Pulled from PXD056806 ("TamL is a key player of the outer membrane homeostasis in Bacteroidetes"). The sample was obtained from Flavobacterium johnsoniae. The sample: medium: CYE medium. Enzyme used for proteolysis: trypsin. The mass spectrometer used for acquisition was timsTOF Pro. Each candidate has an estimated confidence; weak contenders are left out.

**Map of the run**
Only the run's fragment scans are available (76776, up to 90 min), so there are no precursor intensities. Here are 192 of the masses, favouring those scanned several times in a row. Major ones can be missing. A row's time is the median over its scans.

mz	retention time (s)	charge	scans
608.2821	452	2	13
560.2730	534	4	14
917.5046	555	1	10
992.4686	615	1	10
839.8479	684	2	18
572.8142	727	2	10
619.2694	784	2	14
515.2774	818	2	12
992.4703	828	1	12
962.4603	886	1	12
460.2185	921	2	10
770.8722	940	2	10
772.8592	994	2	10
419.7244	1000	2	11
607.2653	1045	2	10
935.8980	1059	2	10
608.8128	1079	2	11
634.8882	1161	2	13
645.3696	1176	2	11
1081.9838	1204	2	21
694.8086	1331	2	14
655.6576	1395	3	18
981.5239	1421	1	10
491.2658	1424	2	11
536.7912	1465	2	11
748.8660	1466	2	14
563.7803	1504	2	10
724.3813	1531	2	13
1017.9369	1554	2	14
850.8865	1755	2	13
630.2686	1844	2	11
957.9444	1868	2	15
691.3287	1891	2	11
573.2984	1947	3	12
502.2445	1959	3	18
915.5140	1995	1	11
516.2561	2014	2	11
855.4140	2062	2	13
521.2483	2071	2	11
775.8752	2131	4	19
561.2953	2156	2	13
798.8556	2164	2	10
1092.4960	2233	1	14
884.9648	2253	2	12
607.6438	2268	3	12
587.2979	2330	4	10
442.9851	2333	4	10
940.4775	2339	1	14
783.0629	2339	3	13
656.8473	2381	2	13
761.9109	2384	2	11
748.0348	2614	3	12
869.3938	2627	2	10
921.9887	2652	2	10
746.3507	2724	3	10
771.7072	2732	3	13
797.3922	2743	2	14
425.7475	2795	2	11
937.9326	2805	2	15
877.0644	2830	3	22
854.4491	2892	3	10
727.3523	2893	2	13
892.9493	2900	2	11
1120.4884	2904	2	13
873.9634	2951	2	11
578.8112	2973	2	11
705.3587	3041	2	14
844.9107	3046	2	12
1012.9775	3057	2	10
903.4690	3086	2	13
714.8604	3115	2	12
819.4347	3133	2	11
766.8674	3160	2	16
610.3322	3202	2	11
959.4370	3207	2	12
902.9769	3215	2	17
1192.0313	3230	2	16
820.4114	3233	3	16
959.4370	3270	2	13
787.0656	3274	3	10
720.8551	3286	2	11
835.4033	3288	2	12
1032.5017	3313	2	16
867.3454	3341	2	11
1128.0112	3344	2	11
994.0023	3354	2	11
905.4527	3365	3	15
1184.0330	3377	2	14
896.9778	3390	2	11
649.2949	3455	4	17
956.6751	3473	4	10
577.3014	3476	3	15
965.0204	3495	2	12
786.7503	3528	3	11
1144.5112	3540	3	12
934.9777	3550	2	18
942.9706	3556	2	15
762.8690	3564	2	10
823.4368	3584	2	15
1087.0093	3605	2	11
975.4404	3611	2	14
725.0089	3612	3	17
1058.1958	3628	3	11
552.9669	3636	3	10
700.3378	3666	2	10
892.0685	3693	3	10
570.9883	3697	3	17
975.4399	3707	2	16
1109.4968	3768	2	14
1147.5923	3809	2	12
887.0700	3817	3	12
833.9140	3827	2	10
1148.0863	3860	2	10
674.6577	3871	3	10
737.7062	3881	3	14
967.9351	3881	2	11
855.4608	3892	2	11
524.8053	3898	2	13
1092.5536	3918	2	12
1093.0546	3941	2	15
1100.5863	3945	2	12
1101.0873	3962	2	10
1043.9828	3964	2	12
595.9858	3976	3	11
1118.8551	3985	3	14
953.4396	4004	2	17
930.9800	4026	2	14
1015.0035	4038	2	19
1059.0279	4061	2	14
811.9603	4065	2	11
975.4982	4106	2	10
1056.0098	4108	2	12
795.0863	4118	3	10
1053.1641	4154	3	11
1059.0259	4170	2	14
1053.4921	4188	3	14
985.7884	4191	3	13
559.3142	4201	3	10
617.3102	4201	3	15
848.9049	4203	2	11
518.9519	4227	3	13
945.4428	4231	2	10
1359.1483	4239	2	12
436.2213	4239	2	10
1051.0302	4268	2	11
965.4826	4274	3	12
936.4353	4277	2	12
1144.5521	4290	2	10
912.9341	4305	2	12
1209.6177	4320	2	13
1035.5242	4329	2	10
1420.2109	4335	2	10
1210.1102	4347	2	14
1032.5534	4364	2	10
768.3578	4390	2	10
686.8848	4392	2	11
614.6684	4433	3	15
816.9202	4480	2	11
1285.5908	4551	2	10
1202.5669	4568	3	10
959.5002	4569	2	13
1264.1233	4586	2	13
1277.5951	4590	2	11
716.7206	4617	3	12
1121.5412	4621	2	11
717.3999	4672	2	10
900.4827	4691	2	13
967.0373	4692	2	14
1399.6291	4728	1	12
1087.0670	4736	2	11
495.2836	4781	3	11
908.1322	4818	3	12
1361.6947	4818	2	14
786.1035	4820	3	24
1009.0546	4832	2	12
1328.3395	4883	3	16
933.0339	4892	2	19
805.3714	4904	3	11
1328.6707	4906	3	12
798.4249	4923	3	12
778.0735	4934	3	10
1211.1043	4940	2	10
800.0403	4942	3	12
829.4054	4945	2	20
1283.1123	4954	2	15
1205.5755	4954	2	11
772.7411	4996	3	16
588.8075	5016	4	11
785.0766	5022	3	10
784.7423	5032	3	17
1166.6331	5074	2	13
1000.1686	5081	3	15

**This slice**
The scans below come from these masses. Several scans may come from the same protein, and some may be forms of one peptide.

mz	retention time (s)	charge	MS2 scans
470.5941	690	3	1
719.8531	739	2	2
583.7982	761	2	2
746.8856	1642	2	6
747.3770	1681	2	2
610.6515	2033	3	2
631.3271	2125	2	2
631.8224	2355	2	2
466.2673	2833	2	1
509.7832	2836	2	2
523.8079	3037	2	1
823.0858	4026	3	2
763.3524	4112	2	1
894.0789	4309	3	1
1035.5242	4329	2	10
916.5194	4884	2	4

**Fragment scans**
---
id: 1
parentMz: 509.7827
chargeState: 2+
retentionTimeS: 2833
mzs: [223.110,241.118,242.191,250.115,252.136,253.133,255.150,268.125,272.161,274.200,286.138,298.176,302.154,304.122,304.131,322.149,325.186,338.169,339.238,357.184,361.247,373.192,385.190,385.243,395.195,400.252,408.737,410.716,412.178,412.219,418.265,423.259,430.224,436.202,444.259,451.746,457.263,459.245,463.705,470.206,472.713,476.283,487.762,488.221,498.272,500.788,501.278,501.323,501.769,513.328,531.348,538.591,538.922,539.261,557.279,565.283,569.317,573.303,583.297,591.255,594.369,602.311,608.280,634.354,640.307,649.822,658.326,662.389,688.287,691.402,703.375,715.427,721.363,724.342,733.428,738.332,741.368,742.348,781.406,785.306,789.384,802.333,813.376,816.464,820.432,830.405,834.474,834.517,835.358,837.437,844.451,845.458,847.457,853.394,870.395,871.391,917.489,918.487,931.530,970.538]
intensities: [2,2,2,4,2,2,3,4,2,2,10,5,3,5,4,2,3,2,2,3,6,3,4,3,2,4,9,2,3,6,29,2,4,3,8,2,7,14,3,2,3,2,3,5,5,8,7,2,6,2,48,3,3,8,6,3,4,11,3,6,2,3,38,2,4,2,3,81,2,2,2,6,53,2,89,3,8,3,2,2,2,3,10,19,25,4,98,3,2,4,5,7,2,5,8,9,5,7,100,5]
Marked peaks: 361.247 -> y3, 418.265 -> y4, 531.348 -> y5, 662.389 -> y6, 733.428 -> y7, 834.474 -> y8, 931.530 -> y9, 286.138 -> b3, 357.184 -> b4, 488.221 -> b5, 658.326 -> b7, 400.252 -> y4-H2O, 715.427 -> y7-H2O, 816.464 -> y8-H2O, 408.737 -> y8-H2O 2+, 457.263 -> y9-H2O 2+, 268.125 -> b3-H2O, 470.206 -> b5-H2O, 583.297 -> b6-H2O, 640.307 -> b7-H2O, 741.368 -> b8-H2O, 500.788 -> prec-H2O 2+, 501.278 -> prec-NH3 2+, 272.161 -> int. LGT, 302.154 -> int. MLG, 304.131 -> int. TAM, 373.192 -> int. AMLG, 385.243 -> int. LGTI
Top candidate: SPTAMLGTIK (confidence 0.99)
Protein: Lipid/polyisoprenoid-binding YceI-like domain-containing protein (Fjoh_1780, A5FJ04)
Likely co-fragmented peptide: TPVLDNFGR, 2+, precursor 509.77. Ions: 298.176 -> b3, 608.280 -> y5, 721.363 -> y6, 820.432 -> y7, 917.489 -> y8

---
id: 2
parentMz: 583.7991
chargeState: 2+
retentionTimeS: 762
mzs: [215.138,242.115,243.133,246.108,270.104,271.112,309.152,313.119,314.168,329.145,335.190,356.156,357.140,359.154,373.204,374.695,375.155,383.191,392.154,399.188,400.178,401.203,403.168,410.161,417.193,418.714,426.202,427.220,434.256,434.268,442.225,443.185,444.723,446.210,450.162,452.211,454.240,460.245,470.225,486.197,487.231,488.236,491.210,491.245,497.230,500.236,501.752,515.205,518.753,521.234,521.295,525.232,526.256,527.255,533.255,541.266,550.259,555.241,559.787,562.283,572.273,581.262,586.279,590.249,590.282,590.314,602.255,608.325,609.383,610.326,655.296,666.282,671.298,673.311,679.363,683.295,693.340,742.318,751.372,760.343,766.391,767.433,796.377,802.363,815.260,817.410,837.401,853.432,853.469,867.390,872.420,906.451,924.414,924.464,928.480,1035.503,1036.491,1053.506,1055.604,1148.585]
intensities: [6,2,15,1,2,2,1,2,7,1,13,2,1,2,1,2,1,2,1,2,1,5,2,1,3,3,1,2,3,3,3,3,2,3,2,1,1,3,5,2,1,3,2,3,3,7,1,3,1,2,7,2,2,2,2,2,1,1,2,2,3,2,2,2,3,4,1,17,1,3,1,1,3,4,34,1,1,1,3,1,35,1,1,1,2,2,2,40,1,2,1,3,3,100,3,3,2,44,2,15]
Marked peaks: 335.190 -> y3, 434.256 -> y4, 521.295 -> y5, 608.325 -> y6, 679.363 -> y7, 766.391 -> y8, 853.432 -> y9, 427.220 -> y9 2+, 924.464 -> y10, 1053.506 -> y11, 527.255 -> y11 2+, 243.133 -> b2, 314.168 -> b3, 401.203 -> b4, 488.236 -> b5, 590.314 -> y6-H2O, 374.695 -> y8-H2O 2+, 906.451 -> y10-H2O, 1035.503 -> y11-H2O, 1036.491 -> y11-NH3, 518.753 -> y11-NH3 2+, 383.191 -> b4-H2O, 470.225 -> b5-H2O, 541.266 -> b6-H2O, 215.138 -> a2, 246.108 -> int. ASS
Top candidate: IEASSASSVTSK (confidence 0.99)
Protein: Hypothetical lipoprotein (Fjoh_0197, A5FNI4)

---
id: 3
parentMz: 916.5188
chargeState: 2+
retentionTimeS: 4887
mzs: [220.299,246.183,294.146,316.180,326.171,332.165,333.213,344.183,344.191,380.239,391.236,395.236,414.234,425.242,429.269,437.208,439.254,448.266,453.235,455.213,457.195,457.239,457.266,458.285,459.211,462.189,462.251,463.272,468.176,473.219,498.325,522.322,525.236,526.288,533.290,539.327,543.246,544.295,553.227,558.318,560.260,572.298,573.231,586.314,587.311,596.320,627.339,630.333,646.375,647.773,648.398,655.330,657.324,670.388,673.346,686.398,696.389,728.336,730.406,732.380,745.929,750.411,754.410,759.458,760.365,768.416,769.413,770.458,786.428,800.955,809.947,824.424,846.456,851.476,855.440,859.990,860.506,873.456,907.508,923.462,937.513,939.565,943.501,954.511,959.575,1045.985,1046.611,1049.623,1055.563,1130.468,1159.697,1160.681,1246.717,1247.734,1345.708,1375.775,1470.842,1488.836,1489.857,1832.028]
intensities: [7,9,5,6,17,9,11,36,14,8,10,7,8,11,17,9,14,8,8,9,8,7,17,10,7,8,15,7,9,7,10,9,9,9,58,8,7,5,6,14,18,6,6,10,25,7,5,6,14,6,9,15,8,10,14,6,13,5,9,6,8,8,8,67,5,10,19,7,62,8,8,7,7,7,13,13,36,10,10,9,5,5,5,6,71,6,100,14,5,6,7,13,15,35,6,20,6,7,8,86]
Marked peaks: 246.183 -> y2, 333.213 -> y3, 462.251 -> y4, 533.290 -> y5, 646.375 -> y6, 759.458 -> y7, 860.506 -> y8, 959.575 -> y9, 1046.611 -> y10, 1159.697 -> y11, 1246.717 -> y12, 1375.775 -> y13, 1488.836 -> y14, 859.990 -> y16 2+, 344.183 -> b3, 457.266 -> b4, 586.314 -> b5, 673.346 -> b6, 786.428 -> b7, 873.456 -> b8, 1470.842 -> y14-H2O, 851.476 -> y16-NH3 2+, 326.171 -> b3-H2O, 439.254 -> b4-H2O, 655.330 -> b6-H2O, 768.416 -> b7-H2O, 855.440 -> b8-H2O, 954.511 -> b9-H2O, 1055.563 -> b10-H2O, 429.269 -> a4, 558.318 -> a5, 907.508 -> prec-H2O 2+, 1832.028 -> prec, 459.211 -> int. EIES
Top candidate: LTEIESLSVTLLAESVK (confidence 0.99)
Protein: Lipid/polyisoprenoid-binding YceI-like domain-containing protein (Fjoh_1780, A5FJ04)

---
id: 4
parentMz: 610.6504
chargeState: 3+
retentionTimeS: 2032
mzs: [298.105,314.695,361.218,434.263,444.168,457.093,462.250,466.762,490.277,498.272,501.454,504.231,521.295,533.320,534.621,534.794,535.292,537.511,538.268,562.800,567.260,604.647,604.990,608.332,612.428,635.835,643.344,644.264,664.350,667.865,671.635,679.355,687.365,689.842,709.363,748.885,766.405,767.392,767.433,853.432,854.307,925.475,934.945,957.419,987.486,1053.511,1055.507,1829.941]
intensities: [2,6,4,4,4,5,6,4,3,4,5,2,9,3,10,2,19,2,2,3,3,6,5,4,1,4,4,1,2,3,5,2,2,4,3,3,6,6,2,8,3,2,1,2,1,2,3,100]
Relative to scan 2, this peptide measures about 663.35 Da heavier. Recurring here: that scan's y4, y5, y6, y7, y8, y9 and y11.
Marked peaks: 434.263 -> y4, 521.295 -> y5, 608.332 -> y6, 679.355 -> y7, 766.405 -> y8, 853.432 -> y9, 1053.511 -> y11, 534.621 -> y16 3+, 664.350 -> b6, 689.842 -> b14-H2O 2+, 604.647 -> prec-H2O 3+, 1829.941 -> prec
Top candidate: MPHIGKIEASSASSVTSK (confidence 0.90)
Protein: Hypothetical lipoprotein (Fjoh_0197, A5FNI4)

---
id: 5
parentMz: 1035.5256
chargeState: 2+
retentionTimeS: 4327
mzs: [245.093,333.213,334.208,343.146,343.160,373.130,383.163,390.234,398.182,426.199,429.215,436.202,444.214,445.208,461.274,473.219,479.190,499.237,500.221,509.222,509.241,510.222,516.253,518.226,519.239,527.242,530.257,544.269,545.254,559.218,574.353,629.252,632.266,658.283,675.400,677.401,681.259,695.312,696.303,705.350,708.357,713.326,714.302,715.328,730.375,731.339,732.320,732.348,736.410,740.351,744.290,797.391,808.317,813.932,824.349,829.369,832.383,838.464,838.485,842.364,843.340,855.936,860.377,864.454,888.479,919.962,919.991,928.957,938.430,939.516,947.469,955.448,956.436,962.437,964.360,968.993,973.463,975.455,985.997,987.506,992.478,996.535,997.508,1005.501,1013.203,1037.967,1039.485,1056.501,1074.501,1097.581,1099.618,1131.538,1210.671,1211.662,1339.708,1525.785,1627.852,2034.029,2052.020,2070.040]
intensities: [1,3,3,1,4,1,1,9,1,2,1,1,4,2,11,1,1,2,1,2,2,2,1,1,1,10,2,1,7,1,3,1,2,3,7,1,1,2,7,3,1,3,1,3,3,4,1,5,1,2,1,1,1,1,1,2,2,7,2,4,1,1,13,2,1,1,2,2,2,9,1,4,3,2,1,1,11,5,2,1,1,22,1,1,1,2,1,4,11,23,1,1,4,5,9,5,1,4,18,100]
Marked peaks: 333.213 -> y3, 390.234 -> y4, 461.274 -> y5, 574.353 -> y6, 675.400 -> y7, 838.464 -> y8, 939.516 -> y9, 996.535 -> y10, 1097.581 -> y11, 1210.671 -> y12, 1339.708 -> y13, 1525.785 -> y14, 813.932 -> y15 2+, 864.454 -> y16 2+, 928.957 -> y17 2+, 985.997 -> y18 2+, 343.160 -> b3, 444.214 -> b4, 545.254 -> b5, 731.339 -> b6, 860.377 -> b7, 973.463 -> b8, 1074.501 -> b9, 1131.538 -> b10, 855.936 -> y16-NH3 2+, 919.962 -> y17-H2O 2+, 426.199 -> b4-H2O, 527.242 -> b5-H2O, 713.326 -> b6-H2O, 714.302 -> b6-NH3, 842.364 -> b7-H2O, 843.340 -> b7-NH3, 955.448 -> b8-H2O, 956.436 -> b8-NH3, 1056.501 -> b9-H2O, 832.383 -> a7, 2070.040 -> prec, 429.215 -> int. WEL, 518.226 -> int. ETTW, 530.257 -> int. TWEL
Top candidate: VNETTWELTGTYTIAGVSK (confidence 0.99)
Protein: Lipid/polyisoprenoid-binding YceI-like domain-containing protein (Fjoh_1780, A5FJ04)

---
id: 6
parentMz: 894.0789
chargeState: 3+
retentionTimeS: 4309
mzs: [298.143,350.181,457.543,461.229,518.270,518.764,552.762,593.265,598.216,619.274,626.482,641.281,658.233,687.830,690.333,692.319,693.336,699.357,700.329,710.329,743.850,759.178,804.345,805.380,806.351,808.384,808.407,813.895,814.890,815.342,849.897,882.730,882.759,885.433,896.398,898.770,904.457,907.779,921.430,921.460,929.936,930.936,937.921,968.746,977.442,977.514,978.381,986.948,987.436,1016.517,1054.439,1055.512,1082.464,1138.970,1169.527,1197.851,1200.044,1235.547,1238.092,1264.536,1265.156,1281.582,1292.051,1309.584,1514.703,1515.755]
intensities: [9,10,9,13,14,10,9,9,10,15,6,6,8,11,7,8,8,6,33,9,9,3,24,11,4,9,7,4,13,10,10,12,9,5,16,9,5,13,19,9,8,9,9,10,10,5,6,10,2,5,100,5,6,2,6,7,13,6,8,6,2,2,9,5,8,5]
Marked peaks: 641.281 -> y5, 804.345 -> y6, 1054.439 -> y8, 1281.582 -> y10, 986.948 -> y16 2+, 461.229 -> b8 2+, 700.329 -> b12 2+, 813.895 -> b14 2+, 1264.536 -> y10-NH3, 815.342 -> y13-NH3 2+, 690.333 -> b6-H2O, 1016.517 -> b9-H2O, 805.380 -> b14-NH3 2+, 929.936 -> b16-H2O 2+
Top candidate: EHNIDVVNLSDYNISYYDYESK (confidence 0.90)
Protein: Multimeric flavodoxin WrbA (SAMN05444388_101760, A0A1M6Q7A5)

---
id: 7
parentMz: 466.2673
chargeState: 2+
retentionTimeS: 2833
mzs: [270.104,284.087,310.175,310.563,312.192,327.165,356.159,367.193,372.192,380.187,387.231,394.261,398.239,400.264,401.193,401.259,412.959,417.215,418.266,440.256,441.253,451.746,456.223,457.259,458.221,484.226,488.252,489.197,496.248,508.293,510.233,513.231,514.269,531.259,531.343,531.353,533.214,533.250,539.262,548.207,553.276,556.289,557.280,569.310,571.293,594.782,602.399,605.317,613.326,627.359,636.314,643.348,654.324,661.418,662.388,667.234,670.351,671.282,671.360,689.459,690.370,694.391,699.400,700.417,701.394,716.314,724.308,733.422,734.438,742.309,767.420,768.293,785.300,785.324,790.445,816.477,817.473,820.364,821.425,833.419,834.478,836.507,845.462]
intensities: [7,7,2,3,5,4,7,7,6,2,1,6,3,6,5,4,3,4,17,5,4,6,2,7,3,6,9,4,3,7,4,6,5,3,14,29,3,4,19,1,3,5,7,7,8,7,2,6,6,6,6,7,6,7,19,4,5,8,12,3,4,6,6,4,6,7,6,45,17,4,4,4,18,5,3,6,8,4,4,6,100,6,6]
Relative to scan 1, this peptide measures about 87.03 Da lighter. The peaks in common include scan 1's y4, y5, y6, y7 and y8. Shifted by that mass: that scan's b5 to 401.193 (b4 here), b7 to 571.293 (b6 here).
Marked peaks: 418.266 -> y4, 531.353 -> y5, 662.388 -> y6, 733.422 -> y7, 834.478 -> y8, 401.193 -> b4, 514.269 -> b5, 571.293 -> b6, 816.477 -> y8-H2O, 553.276 -> b6-H2O, 654.324 -> b7-H2O, 767.420 -> b8-H2O, 457.259 -> prec-H2O 2+, 417.215 -> int. TAML
Top candidate: PTAMLGTIK (confidence 0.99)
Protein: Lipid/polyisoprenoid-binding YceI-like domain-containing protein (Fjoh_1780, A5FJ04)

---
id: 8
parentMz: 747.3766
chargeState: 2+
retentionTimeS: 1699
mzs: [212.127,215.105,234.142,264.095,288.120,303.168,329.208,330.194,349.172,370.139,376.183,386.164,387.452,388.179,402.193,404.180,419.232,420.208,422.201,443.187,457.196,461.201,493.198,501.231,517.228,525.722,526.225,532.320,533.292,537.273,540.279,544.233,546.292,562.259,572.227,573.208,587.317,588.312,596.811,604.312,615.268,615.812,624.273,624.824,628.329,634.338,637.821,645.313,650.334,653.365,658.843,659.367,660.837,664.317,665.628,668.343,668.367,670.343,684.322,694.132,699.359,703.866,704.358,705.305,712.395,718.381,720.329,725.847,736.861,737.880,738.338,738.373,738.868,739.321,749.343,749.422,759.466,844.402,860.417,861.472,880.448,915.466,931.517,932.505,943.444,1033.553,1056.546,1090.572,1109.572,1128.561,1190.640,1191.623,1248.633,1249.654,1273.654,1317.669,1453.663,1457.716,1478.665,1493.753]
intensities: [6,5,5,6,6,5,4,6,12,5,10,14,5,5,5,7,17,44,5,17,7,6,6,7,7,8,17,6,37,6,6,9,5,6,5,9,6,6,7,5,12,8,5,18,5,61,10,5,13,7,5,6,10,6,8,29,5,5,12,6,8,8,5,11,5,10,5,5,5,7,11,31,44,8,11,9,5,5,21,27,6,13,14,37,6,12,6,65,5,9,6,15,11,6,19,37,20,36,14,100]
Marked peaks: 234.142 -> y2, 349.172 -> y3, 420.208 -> y4, 533.292 -> y5, 634.338 -> y6, 861.472 -> y8, 932.505 -> y9, 1033.553 -> y10, 1090.572 -> y11, 1191.623 -> y12, 1248.633 -> y13, 624.824 -> y13 2+, 668.343 -> y14 2+, 703.866 -> y15 2+, 404.180 -> b5, 461.201 -> b6, 860.417 -> b10, 402.193 -> y4-H2O, 915.466 -> y9-NH3, 537.273 -> y11-NH3 2+, 587.317 -> y12-H2O 2+, 615.812 -> y13-H2O 2+, 1317.669 -> y14-H2O, 386.164 -> b5-H2O, 443.187 -> b6-H2O, 544.233 -> b7-H2O, 615.268 -> b8-H2O, 943.444 -> b11-H2O, 1056.546 -> b12-H2O, 1128.561 -> b13-NH3, 376.183 -> a5, 738.373 -> prec-H2O 2+, 738.868 -> prec-NH3 2+, 1493.753 -> prec
Top candidate: SASGTGTANLTIAN[Deamidated]SK (confidence 0.98)
Protein: Lipid/polyisoprenoid-binding YceI-like domain-containing protein (Fjoh_1780, A5FJ04)

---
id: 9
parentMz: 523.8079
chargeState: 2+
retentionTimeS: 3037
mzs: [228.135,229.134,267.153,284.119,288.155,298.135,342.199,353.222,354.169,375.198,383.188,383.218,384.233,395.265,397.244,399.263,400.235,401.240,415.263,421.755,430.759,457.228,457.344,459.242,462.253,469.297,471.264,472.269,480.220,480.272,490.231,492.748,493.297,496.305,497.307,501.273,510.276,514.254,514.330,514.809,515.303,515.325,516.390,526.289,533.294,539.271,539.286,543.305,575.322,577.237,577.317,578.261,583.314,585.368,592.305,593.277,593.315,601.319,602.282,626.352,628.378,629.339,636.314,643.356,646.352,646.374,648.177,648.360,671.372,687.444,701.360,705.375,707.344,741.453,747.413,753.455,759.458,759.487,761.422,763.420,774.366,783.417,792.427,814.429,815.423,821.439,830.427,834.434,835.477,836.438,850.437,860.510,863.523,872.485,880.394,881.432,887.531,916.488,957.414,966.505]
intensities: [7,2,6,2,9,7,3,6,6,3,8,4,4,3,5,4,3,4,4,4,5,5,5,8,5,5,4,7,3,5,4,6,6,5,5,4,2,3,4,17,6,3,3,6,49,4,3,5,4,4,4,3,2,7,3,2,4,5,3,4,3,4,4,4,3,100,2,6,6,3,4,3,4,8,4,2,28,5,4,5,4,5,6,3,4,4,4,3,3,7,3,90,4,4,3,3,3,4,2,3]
Compared with scan 3, the neutral mass is about 785.42 Da lighter. Shared peaks include scan 3's y4, y5, y6, y7 and y8.
Marked peaks: 462.253 -> y4, 533.294 -> y5, 267.153 -> y5 2+, 646.374 -> y6, 759.458 -> y7, 860.510 -> y8, 430.759 -> y8 2+, 288.155 -> b3, 401.240 -> b4, 514.330 -> b5, 585.368 -> b6, 628.378 -> y6-H2O, 629.339 -> y6-NH3, 741.453 -> y7-H2O, 421.755 -> y8-H2O 2+, 496.305 -> b5-H2O, 783.417 -> b8-H2O, 514.809 -> prec-H2O 2+, 515.303 -> prec-NH3 2+, 399.263 -> int. TLLA
Top candidate: SVTLLAESVK (confidence 0.95)
Protein: Lipid/polyisoprenoid-binding YceI-like domain-containing protein (Fjoh_1780, A5FJ04)

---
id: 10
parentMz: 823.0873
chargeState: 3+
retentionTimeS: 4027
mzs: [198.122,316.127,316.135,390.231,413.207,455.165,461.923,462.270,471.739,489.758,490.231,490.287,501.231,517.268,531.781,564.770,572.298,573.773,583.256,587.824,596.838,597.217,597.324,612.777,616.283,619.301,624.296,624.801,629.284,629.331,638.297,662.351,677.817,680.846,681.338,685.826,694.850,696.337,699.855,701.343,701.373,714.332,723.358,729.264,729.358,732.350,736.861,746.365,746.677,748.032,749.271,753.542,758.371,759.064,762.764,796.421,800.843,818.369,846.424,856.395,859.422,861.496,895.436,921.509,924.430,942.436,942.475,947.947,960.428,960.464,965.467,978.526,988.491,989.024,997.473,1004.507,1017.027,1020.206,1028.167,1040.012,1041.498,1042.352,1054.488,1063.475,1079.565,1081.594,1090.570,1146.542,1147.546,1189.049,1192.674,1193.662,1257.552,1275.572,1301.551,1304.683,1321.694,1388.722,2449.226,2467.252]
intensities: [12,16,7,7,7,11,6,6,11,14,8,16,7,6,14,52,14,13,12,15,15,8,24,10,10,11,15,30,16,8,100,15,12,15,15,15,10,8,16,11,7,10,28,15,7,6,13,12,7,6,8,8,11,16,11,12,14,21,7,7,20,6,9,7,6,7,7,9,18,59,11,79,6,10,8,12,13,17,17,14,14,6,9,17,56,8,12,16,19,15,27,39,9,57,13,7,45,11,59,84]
Marked peaks: 390.231 -> y4, 921.509 -> y9, 978.526 -> y10, 489.758 -> y10 2+, 1079.565 -> y11, 1192.674 -> y12, 596.838 -> y12 2+, 1321.694 -> y13, 1090.570 -> y20 2+, 629.331 -> b6, 758.371 -> b7, 859.422 -> b8, 960.464 -> b9, 1146.542 -> b10, 573.773 -> b10 2+, 1275.572 -> b11, 638.297 -> b11 2+, 694.850 -> b12 2+, 531.781 -> y11-NH3 2+, 587.824 -> y12-H2O 2+, 1304.683 -> y13-NH3, 846.424 -> y16-H2O 2+, 942.436 -> b9-H2O, 471.739 -> b9-H2O 2+, 564.770 -> b10-H2O 2+, 1257.552 -> b11-H2O, 629.284 -> b11-H2O 2+, 685.826 -> b12-H2O 2+, 736.861 -> b13-NH3 2+, 2467.252 -> prec, 316.127 -> int. WE, 1147.546 -> b10 iso1
Top candidate: SAEKVNETTWELTGT[Dehydrated]YTIAGVSK (confidence 0.35) / SAEKVNETTWELTGTYT[Dehydrated]IAGVSK (confidence 0.35) / SAEKVNETTWELTGTYTIAGVS[Dehydrated]K (confidence 0.10)
The fragments leave the site open.
Protein: Lipid/polyisoprenoid-binding YceI-like domain-containing protein (Fjoh_1780, A5FJ04)

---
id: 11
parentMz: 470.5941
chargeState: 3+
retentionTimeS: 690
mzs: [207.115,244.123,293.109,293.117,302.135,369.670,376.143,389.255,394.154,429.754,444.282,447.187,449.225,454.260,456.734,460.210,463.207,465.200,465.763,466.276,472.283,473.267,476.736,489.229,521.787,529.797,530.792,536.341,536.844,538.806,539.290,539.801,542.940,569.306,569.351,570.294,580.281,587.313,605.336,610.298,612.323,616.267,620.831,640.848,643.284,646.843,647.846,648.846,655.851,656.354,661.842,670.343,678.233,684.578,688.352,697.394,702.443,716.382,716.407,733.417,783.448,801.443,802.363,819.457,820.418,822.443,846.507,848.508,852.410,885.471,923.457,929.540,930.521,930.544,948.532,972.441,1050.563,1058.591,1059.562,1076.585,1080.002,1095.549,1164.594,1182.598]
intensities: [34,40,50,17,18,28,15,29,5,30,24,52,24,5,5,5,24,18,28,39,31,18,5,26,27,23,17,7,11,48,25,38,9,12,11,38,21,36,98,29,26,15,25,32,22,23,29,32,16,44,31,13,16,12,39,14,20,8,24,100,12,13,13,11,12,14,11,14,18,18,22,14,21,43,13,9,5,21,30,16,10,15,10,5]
Marked peaks: 389.255 -> y3, 605.336 -> y5, 733.417 -> y6, 846.507 -> y7, 1076.585 -> y9, 538.806 -> y9 2+, 655.851 -> y11 2+, 587.313 -> y5-H2O, 716.382 -> y6-NH3, 929.540 -> y8-H2O, 930.521 -> y8-NH3, 465.763 -> y8-NH3 2+, 1058.591 -> y9-H2O, 1059.562 -> y9-NH3, 529.797 -> y9-H2O 2+, 646.843 -> y11-H2O 2+, 444.282 -> int. TLKT, 465.200 -> int. AYET
Top candidate: VAYETLKTDKNK (confidence 0.99)
Protein: Lipid/polyisoprenoid-binding YceI-like domain-containing protein (Fjoh_1780, A5FJ04)

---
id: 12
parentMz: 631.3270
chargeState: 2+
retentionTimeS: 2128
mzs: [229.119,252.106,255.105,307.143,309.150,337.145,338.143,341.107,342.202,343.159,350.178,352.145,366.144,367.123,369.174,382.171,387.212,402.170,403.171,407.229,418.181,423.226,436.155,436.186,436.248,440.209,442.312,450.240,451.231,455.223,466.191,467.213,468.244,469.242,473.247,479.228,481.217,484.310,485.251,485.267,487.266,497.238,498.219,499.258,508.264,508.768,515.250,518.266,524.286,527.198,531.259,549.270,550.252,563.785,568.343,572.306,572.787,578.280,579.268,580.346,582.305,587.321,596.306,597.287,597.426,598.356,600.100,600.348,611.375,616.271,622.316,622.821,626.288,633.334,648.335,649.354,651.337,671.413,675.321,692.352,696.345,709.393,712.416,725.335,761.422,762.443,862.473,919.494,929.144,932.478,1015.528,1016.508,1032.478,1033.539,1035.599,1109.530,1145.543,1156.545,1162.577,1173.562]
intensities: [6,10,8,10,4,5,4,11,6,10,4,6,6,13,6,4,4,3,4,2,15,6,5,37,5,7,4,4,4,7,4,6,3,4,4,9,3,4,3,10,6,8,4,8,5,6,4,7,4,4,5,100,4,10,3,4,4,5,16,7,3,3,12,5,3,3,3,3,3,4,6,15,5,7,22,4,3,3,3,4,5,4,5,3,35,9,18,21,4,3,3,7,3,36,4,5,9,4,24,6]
Marked peaks: 307.143 -> y2, 436.186 -> y3, 549.270 -> y4, 648.335 -> y5, 761.422 -> y6, 862.473 -> y7, 919.494 -> y8, 1033.539 -> y9, 1162.577 -> y10, 229.119 -> b2, 343.159 -> b3, 418.181 -> y3-H2O, 531.259 -> y4-H2O, 423.226 -> y7-NH3 2+, 1015.528 -> y9-H2O, 1016.508 -> y9-NH3, 508.264 -> y9-H2O 2+, 508.768 -> y9-NH3 2+, 1145.543 -> y10-NH3, 572.787 -> y10-H2O 2+, 382.171 -> b4-H2O, 596.306 -> b6-H2O, 597.287 -> b6-NH3, 696.345 -> b7-NH3, 622.316 -> prec-H2O 2+, 622.821 -> prec-NH3 2+, 342.202 -> int. VIE
Top candidate: VENGTLVIEC[Carbamidomethyl]K (confidence 0.99)
Protein: Hypothetical lipoprotein (Fjoh_0197, A5FNI4)

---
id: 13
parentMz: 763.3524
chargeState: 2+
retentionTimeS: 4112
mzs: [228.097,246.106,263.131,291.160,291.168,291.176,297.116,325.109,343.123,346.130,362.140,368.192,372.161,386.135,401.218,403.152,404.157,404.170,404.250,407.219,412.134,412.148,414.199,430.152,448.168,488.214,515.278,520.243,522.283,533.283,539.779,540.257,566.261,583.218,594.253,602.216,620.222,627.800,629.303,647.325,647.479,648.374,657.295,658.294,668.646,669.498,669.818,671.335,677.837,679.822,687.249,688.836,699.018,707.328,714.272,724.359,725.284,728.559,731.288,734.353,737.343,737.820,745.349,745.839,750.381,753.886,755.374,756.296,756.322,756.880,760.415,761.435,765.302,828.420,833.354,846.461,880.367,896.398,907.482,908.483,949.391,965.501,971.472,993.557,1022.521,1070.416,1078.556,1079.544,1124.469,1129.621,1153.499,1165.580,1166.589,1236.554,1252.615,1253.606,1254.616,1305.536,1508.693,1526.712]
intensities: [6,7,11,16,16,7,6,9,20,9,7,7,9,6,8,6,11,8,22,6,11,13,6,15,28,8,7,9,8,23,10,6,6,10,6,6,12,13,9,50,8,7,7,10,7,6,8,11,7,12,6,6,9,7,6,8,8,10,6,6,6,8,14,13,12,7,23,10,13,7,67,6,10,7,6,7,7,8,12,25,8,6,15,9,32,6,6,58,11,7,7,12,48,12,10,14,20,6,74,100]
Marked peaks: nothing assigned
Top candidate: no peptide assigned

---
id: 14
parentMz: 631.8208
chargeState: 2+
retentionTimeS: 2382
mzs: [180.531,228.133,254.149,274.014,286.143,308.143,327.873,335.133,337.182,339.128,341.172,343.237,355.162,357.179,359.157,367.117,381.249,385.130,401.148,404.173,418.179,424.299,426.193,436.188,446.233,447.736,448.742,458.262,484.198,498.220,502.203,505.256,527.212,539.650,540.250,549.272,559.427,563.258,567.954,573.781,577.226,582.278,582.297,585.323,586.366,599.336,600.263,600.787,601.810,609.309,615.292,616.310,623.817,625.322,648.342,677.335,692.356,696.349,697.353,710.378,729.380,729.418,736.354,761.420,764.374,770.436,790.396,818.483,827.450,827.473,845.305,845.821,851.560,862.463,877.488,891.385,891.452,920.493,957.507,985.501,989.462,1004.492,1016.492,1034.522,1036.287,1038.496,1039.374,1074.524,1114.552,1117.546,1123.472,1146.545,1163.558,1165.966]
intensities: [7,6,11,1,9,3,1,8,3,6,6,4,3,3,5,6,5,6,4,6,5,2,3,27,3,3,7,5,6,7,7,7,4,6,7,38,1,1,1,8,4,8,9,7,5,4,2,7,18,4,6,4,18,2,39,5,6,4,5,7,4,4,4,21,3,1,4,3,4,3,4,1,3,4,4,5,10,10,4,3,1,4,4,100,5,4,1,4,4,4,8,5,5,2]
Compared with scan 12, this peptide measures about 0.99 Da heavier. The peaks in common include scan 12's y3, y4, y5, y6 and y7. Moved by the same mass: scan 12's y9 to 1034.522, y10 to 1163.558.
Marked peaks: 436.188 -> y3, 549.272 -> y4, 648.342 -> y5, 761.420 -> y6, 862.463 -> y7, 1034.522 -> y9, 1163.558 -> y10, 582.278 -> y10 2+, 615.292 -> b6, 827.450 -> b8, 418.179 -> y3-H2O, 1016.492 -> y9-H2O, 1146.545 -> y10-NH3, 573.781 -> y10-NH3 2+, 484.198 -> b5-H2O, 696.349 -> b7-H2O, 697.353 -> b7-NH3
Top candidate: VEN[Deamidated]GTLVIEC[Carbamidomethyl]K (confidence 0.98)
Protein: Hypothetical lipoprotein (Fjoh_0197, A5FNI4)

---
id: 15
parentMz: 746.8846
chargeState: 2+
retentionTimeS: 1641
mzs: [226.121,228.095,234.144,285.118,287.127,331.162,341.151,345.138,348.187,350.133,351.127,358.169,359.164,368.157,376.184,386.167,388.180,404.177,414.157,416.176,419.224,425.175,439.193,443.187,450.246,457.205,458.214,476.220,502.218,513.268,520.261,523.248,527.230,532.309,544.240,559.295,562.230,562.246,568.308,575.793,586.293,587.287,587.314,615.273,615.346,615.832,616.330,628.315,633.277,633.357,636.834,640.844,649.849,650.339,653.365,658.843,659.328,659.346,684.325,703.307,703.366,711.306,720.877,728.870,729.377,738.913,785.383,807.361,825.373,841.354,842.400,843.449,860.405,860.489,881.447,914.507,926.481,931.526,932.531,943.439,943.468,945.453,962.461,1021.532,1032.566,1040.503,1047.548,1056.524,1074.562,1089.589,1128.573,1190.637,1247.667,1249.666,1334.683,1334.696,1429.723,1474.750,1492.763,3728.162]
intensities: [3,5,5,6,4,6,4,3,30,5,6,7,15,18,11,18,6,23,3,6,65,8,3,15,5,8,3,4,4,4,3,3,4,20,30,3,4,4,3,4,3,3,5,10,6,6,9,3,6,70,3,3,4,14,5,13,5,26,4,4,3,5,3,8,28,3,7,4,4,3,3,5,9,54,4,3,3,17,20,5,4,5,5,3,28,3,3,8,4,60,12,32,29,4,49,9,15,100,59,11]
Compared with scan 8, this peptide measures about 0.98 Da lighter. Recurring here: scan 8's b5, b10 and y2. Shifted by that mass: scan 8's y3 to 348.187, y4 to 419.224, y5 to 532.309, y6 to 633.357, y8 to 860.489.
Marked peaks: 234.144 -> y2, 348.187 -> y3, 419.224 -> y4, 532.309 -> y5, 633.357 -> y6, 860.489 -> y8, 931.526 -> y9, 1032.566 -> y10, 1089.589 -> y11, 1190.637 -> y12, 1247.667 -> y13, 1334.696 -> y14, 703.366 -> y15 2+, 404.177 -> b5, 562.246 -> b7, 633.277 -> b8, 860.405 -> b10, 331.162 -> y3-NH3, 615.346 -> y6-H2O, 616.330 -> y6-NH3, 843.449 -> y8-NH3, 587.314 -> y12-NH3 2+, 658.843 -> y14-H2O 2+, 659.328 -> y14-NH3 2+, 228.095 -> b3-H2O, 285.118 -> b4-H2O, 386.167 -> b5-H2O, 443.187 -> b6-H2O, 544.240 -> b7-H2O, 615.273 -> b8-H2O, 842.400 -> b10-H2O, 943.439 -> b11-H2O, 1056.524 -> b12-H2O, 376.184 -> a5, 1492.763 -> prec
Top candidate: SASGTGTANLTIANSK (confidence 0.99)
Protein: Lipid/polyisoprenoid-binding YceI-like domain-containing protein (Fjoh_1780, A5FJ04)

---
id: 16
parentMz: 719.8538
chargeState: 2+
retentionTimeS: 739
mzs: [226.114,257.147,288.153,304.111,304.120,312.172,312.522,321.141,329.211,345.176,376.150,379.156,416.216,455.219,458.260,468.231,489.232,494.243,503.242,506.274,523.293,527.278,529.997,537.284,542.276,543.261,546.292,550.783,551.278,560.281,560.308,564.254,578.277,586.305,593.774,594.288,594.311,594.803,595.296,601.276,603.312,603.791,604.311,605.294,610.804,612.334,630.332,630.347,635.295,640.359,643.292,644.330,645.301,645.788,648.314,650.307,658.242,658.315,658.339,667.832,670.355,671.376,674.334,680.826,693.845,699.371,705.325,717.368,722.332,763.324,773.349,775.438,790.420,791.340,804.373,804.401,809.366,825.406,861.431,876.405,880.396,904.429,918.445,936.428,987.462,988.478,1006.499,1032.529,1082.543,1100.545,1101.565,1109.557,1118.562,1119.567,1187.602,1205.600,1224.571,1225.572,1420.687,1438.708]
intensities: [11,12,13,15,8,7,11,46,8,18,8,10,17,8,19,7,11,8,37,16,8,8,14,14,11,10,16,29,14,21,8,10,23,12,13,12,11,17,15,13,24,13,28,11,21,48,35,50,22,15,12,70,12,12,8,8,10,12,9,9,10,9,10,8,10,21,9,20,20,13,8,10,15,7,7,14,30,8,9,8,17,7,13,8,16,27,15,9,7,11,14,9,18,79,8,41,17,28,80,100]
Marked peaks: 321.141 -> y3, 578.277 -> y6, 635.295 -> y7, 722.332 -> y8, 809.366 -> y9, 880.396 -> y10, 1109.557 -> y12, 1224.571 -> y13, 458.260 -> b4, 630.347 -> b6, 717.368 -> b7, 804.401 -> b8, 861.431 -> b9, 918.445 -> b10, 503.242 -> b11 2+, 1118.562 -> b12, 1205.600 -> b13, 603.312 -> b13 2+, 304.111 -> y3-NH3, 416.216 -> y4-H2O, 791.340 -> y9-H2O, 603.791 -> y13-H2O 2+, 542.276 -> b5-NH3, 612.334 -> b6-H2O, 699.371 -> b7-H2O, 987.462 -> b11-H2O, 494.243 -> b11-H2O 2+, 1100.545 -> b12-H2O, 550.783 -> b12-H2O 2+, 551.278 -> b12-NH3 2+, 1187.602 -> b13-H2O, 594.288 -> b13-H2O 2+, 658.339 -> b14-H2O 2+, 1438.708 -> prec, 288.153 -> int. SIS, 345.176 -> int. DKT
Top candidate: TIDKTASSGGSISQS (confidence 0.99)
Protein: Hypothetical lipoprotein (Fjoh_0197, A5FNI4)

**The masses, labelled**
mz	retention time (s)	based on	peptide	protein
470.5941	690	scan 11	VAYETLKTDKNK	Lipid/polyisoprenoid-binding YceI-like domain-containing protein (A5FJ04)
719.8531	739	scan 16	TIDKTASSGGSISQS	Hypothetical lipoprotein (A5FNI4)
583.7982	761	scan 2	IEASSASSVTSK	Hypothetical lipoprotein (A5FNI4)
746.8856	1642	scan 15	SASGTGTANLTIANSK	Lipid/polyisoprenoid-binding YceI-like domain-containing protein (A5FJ04)
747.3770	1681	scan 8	SASGTGTANLTIAN[Deamidated]SK	Lipid/polyisoprenoid-binding YceI-like domain-containing protein (A5FJ04)
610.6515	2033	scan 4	MPHIGKIEASSASSVTSK	Hypothetical lipoprotein (A5FNI4)
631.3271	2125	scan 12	VENGTLVIEC[Carbamidomethyl]K	Hypothetical lipoprotein (A5FNI4)
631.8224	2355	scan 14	VEN[Deamidated]GTLVIEC[Carbamidomethyl]K	Hypothetical lipoprotein (A5FNI4)
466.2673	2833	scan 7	PTAMLGTIK	Lipid/polyisoprenoid-binding YceI-like domain-containing protein (A5FJ04)
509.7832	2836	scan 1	SPTAMLGTIK	Lipid/polyisoprenoid-binding YceI-like domain-containing protein (A5FJ04)
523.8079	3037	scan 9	SVTLLAESVK	Lipid/polyisoprenoid-binding YceI-like domain-containing protein (A5FJ04)
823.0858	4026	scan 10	SAEKVNETTWELTGT[Dehydrated]YTIAGVSK (site uncertain)	Lipid/polyisoprenoid-binding YceI-like domain-containing protein (A5FJ04)
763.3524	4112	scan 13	not assigned	-
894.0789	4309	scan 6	EHNIDVVNLSDYNISYYDYESK	Multimeric flavodoxin WrbA (A0A1M6Q7A5)
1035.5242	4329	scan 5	VNETTWELTGTYTIAGVSK	Lipid/polyisoprenoid-binding YceI-like domain-containing protein (A5FJ04)
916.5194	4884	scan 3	LTEIESLSVTLLAESVK	Lipid/polyisoprenoid-binding YceI-like domain-containing protein (A5FJ04)

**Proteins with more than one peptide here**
- Scans 1, 3, 5, 7, 8, 9, 10, 11 and 15: 8 peptides of Lipid/polyisoprenoid-binding YceI-like domain-containing protein (Fjoh_1780, A5FJ04). These scans cover residues 54-86, 95-106, 114-136 and 168-177 of its 192 residues.
- Scans 2, 4, 12, 14 and 16: 4 peptides of Hypothetical lipoprotein (Fjoh_0197, A5FNI4). These scans cover residues 85-95, 111-128 and 230-244 of its 244 residues.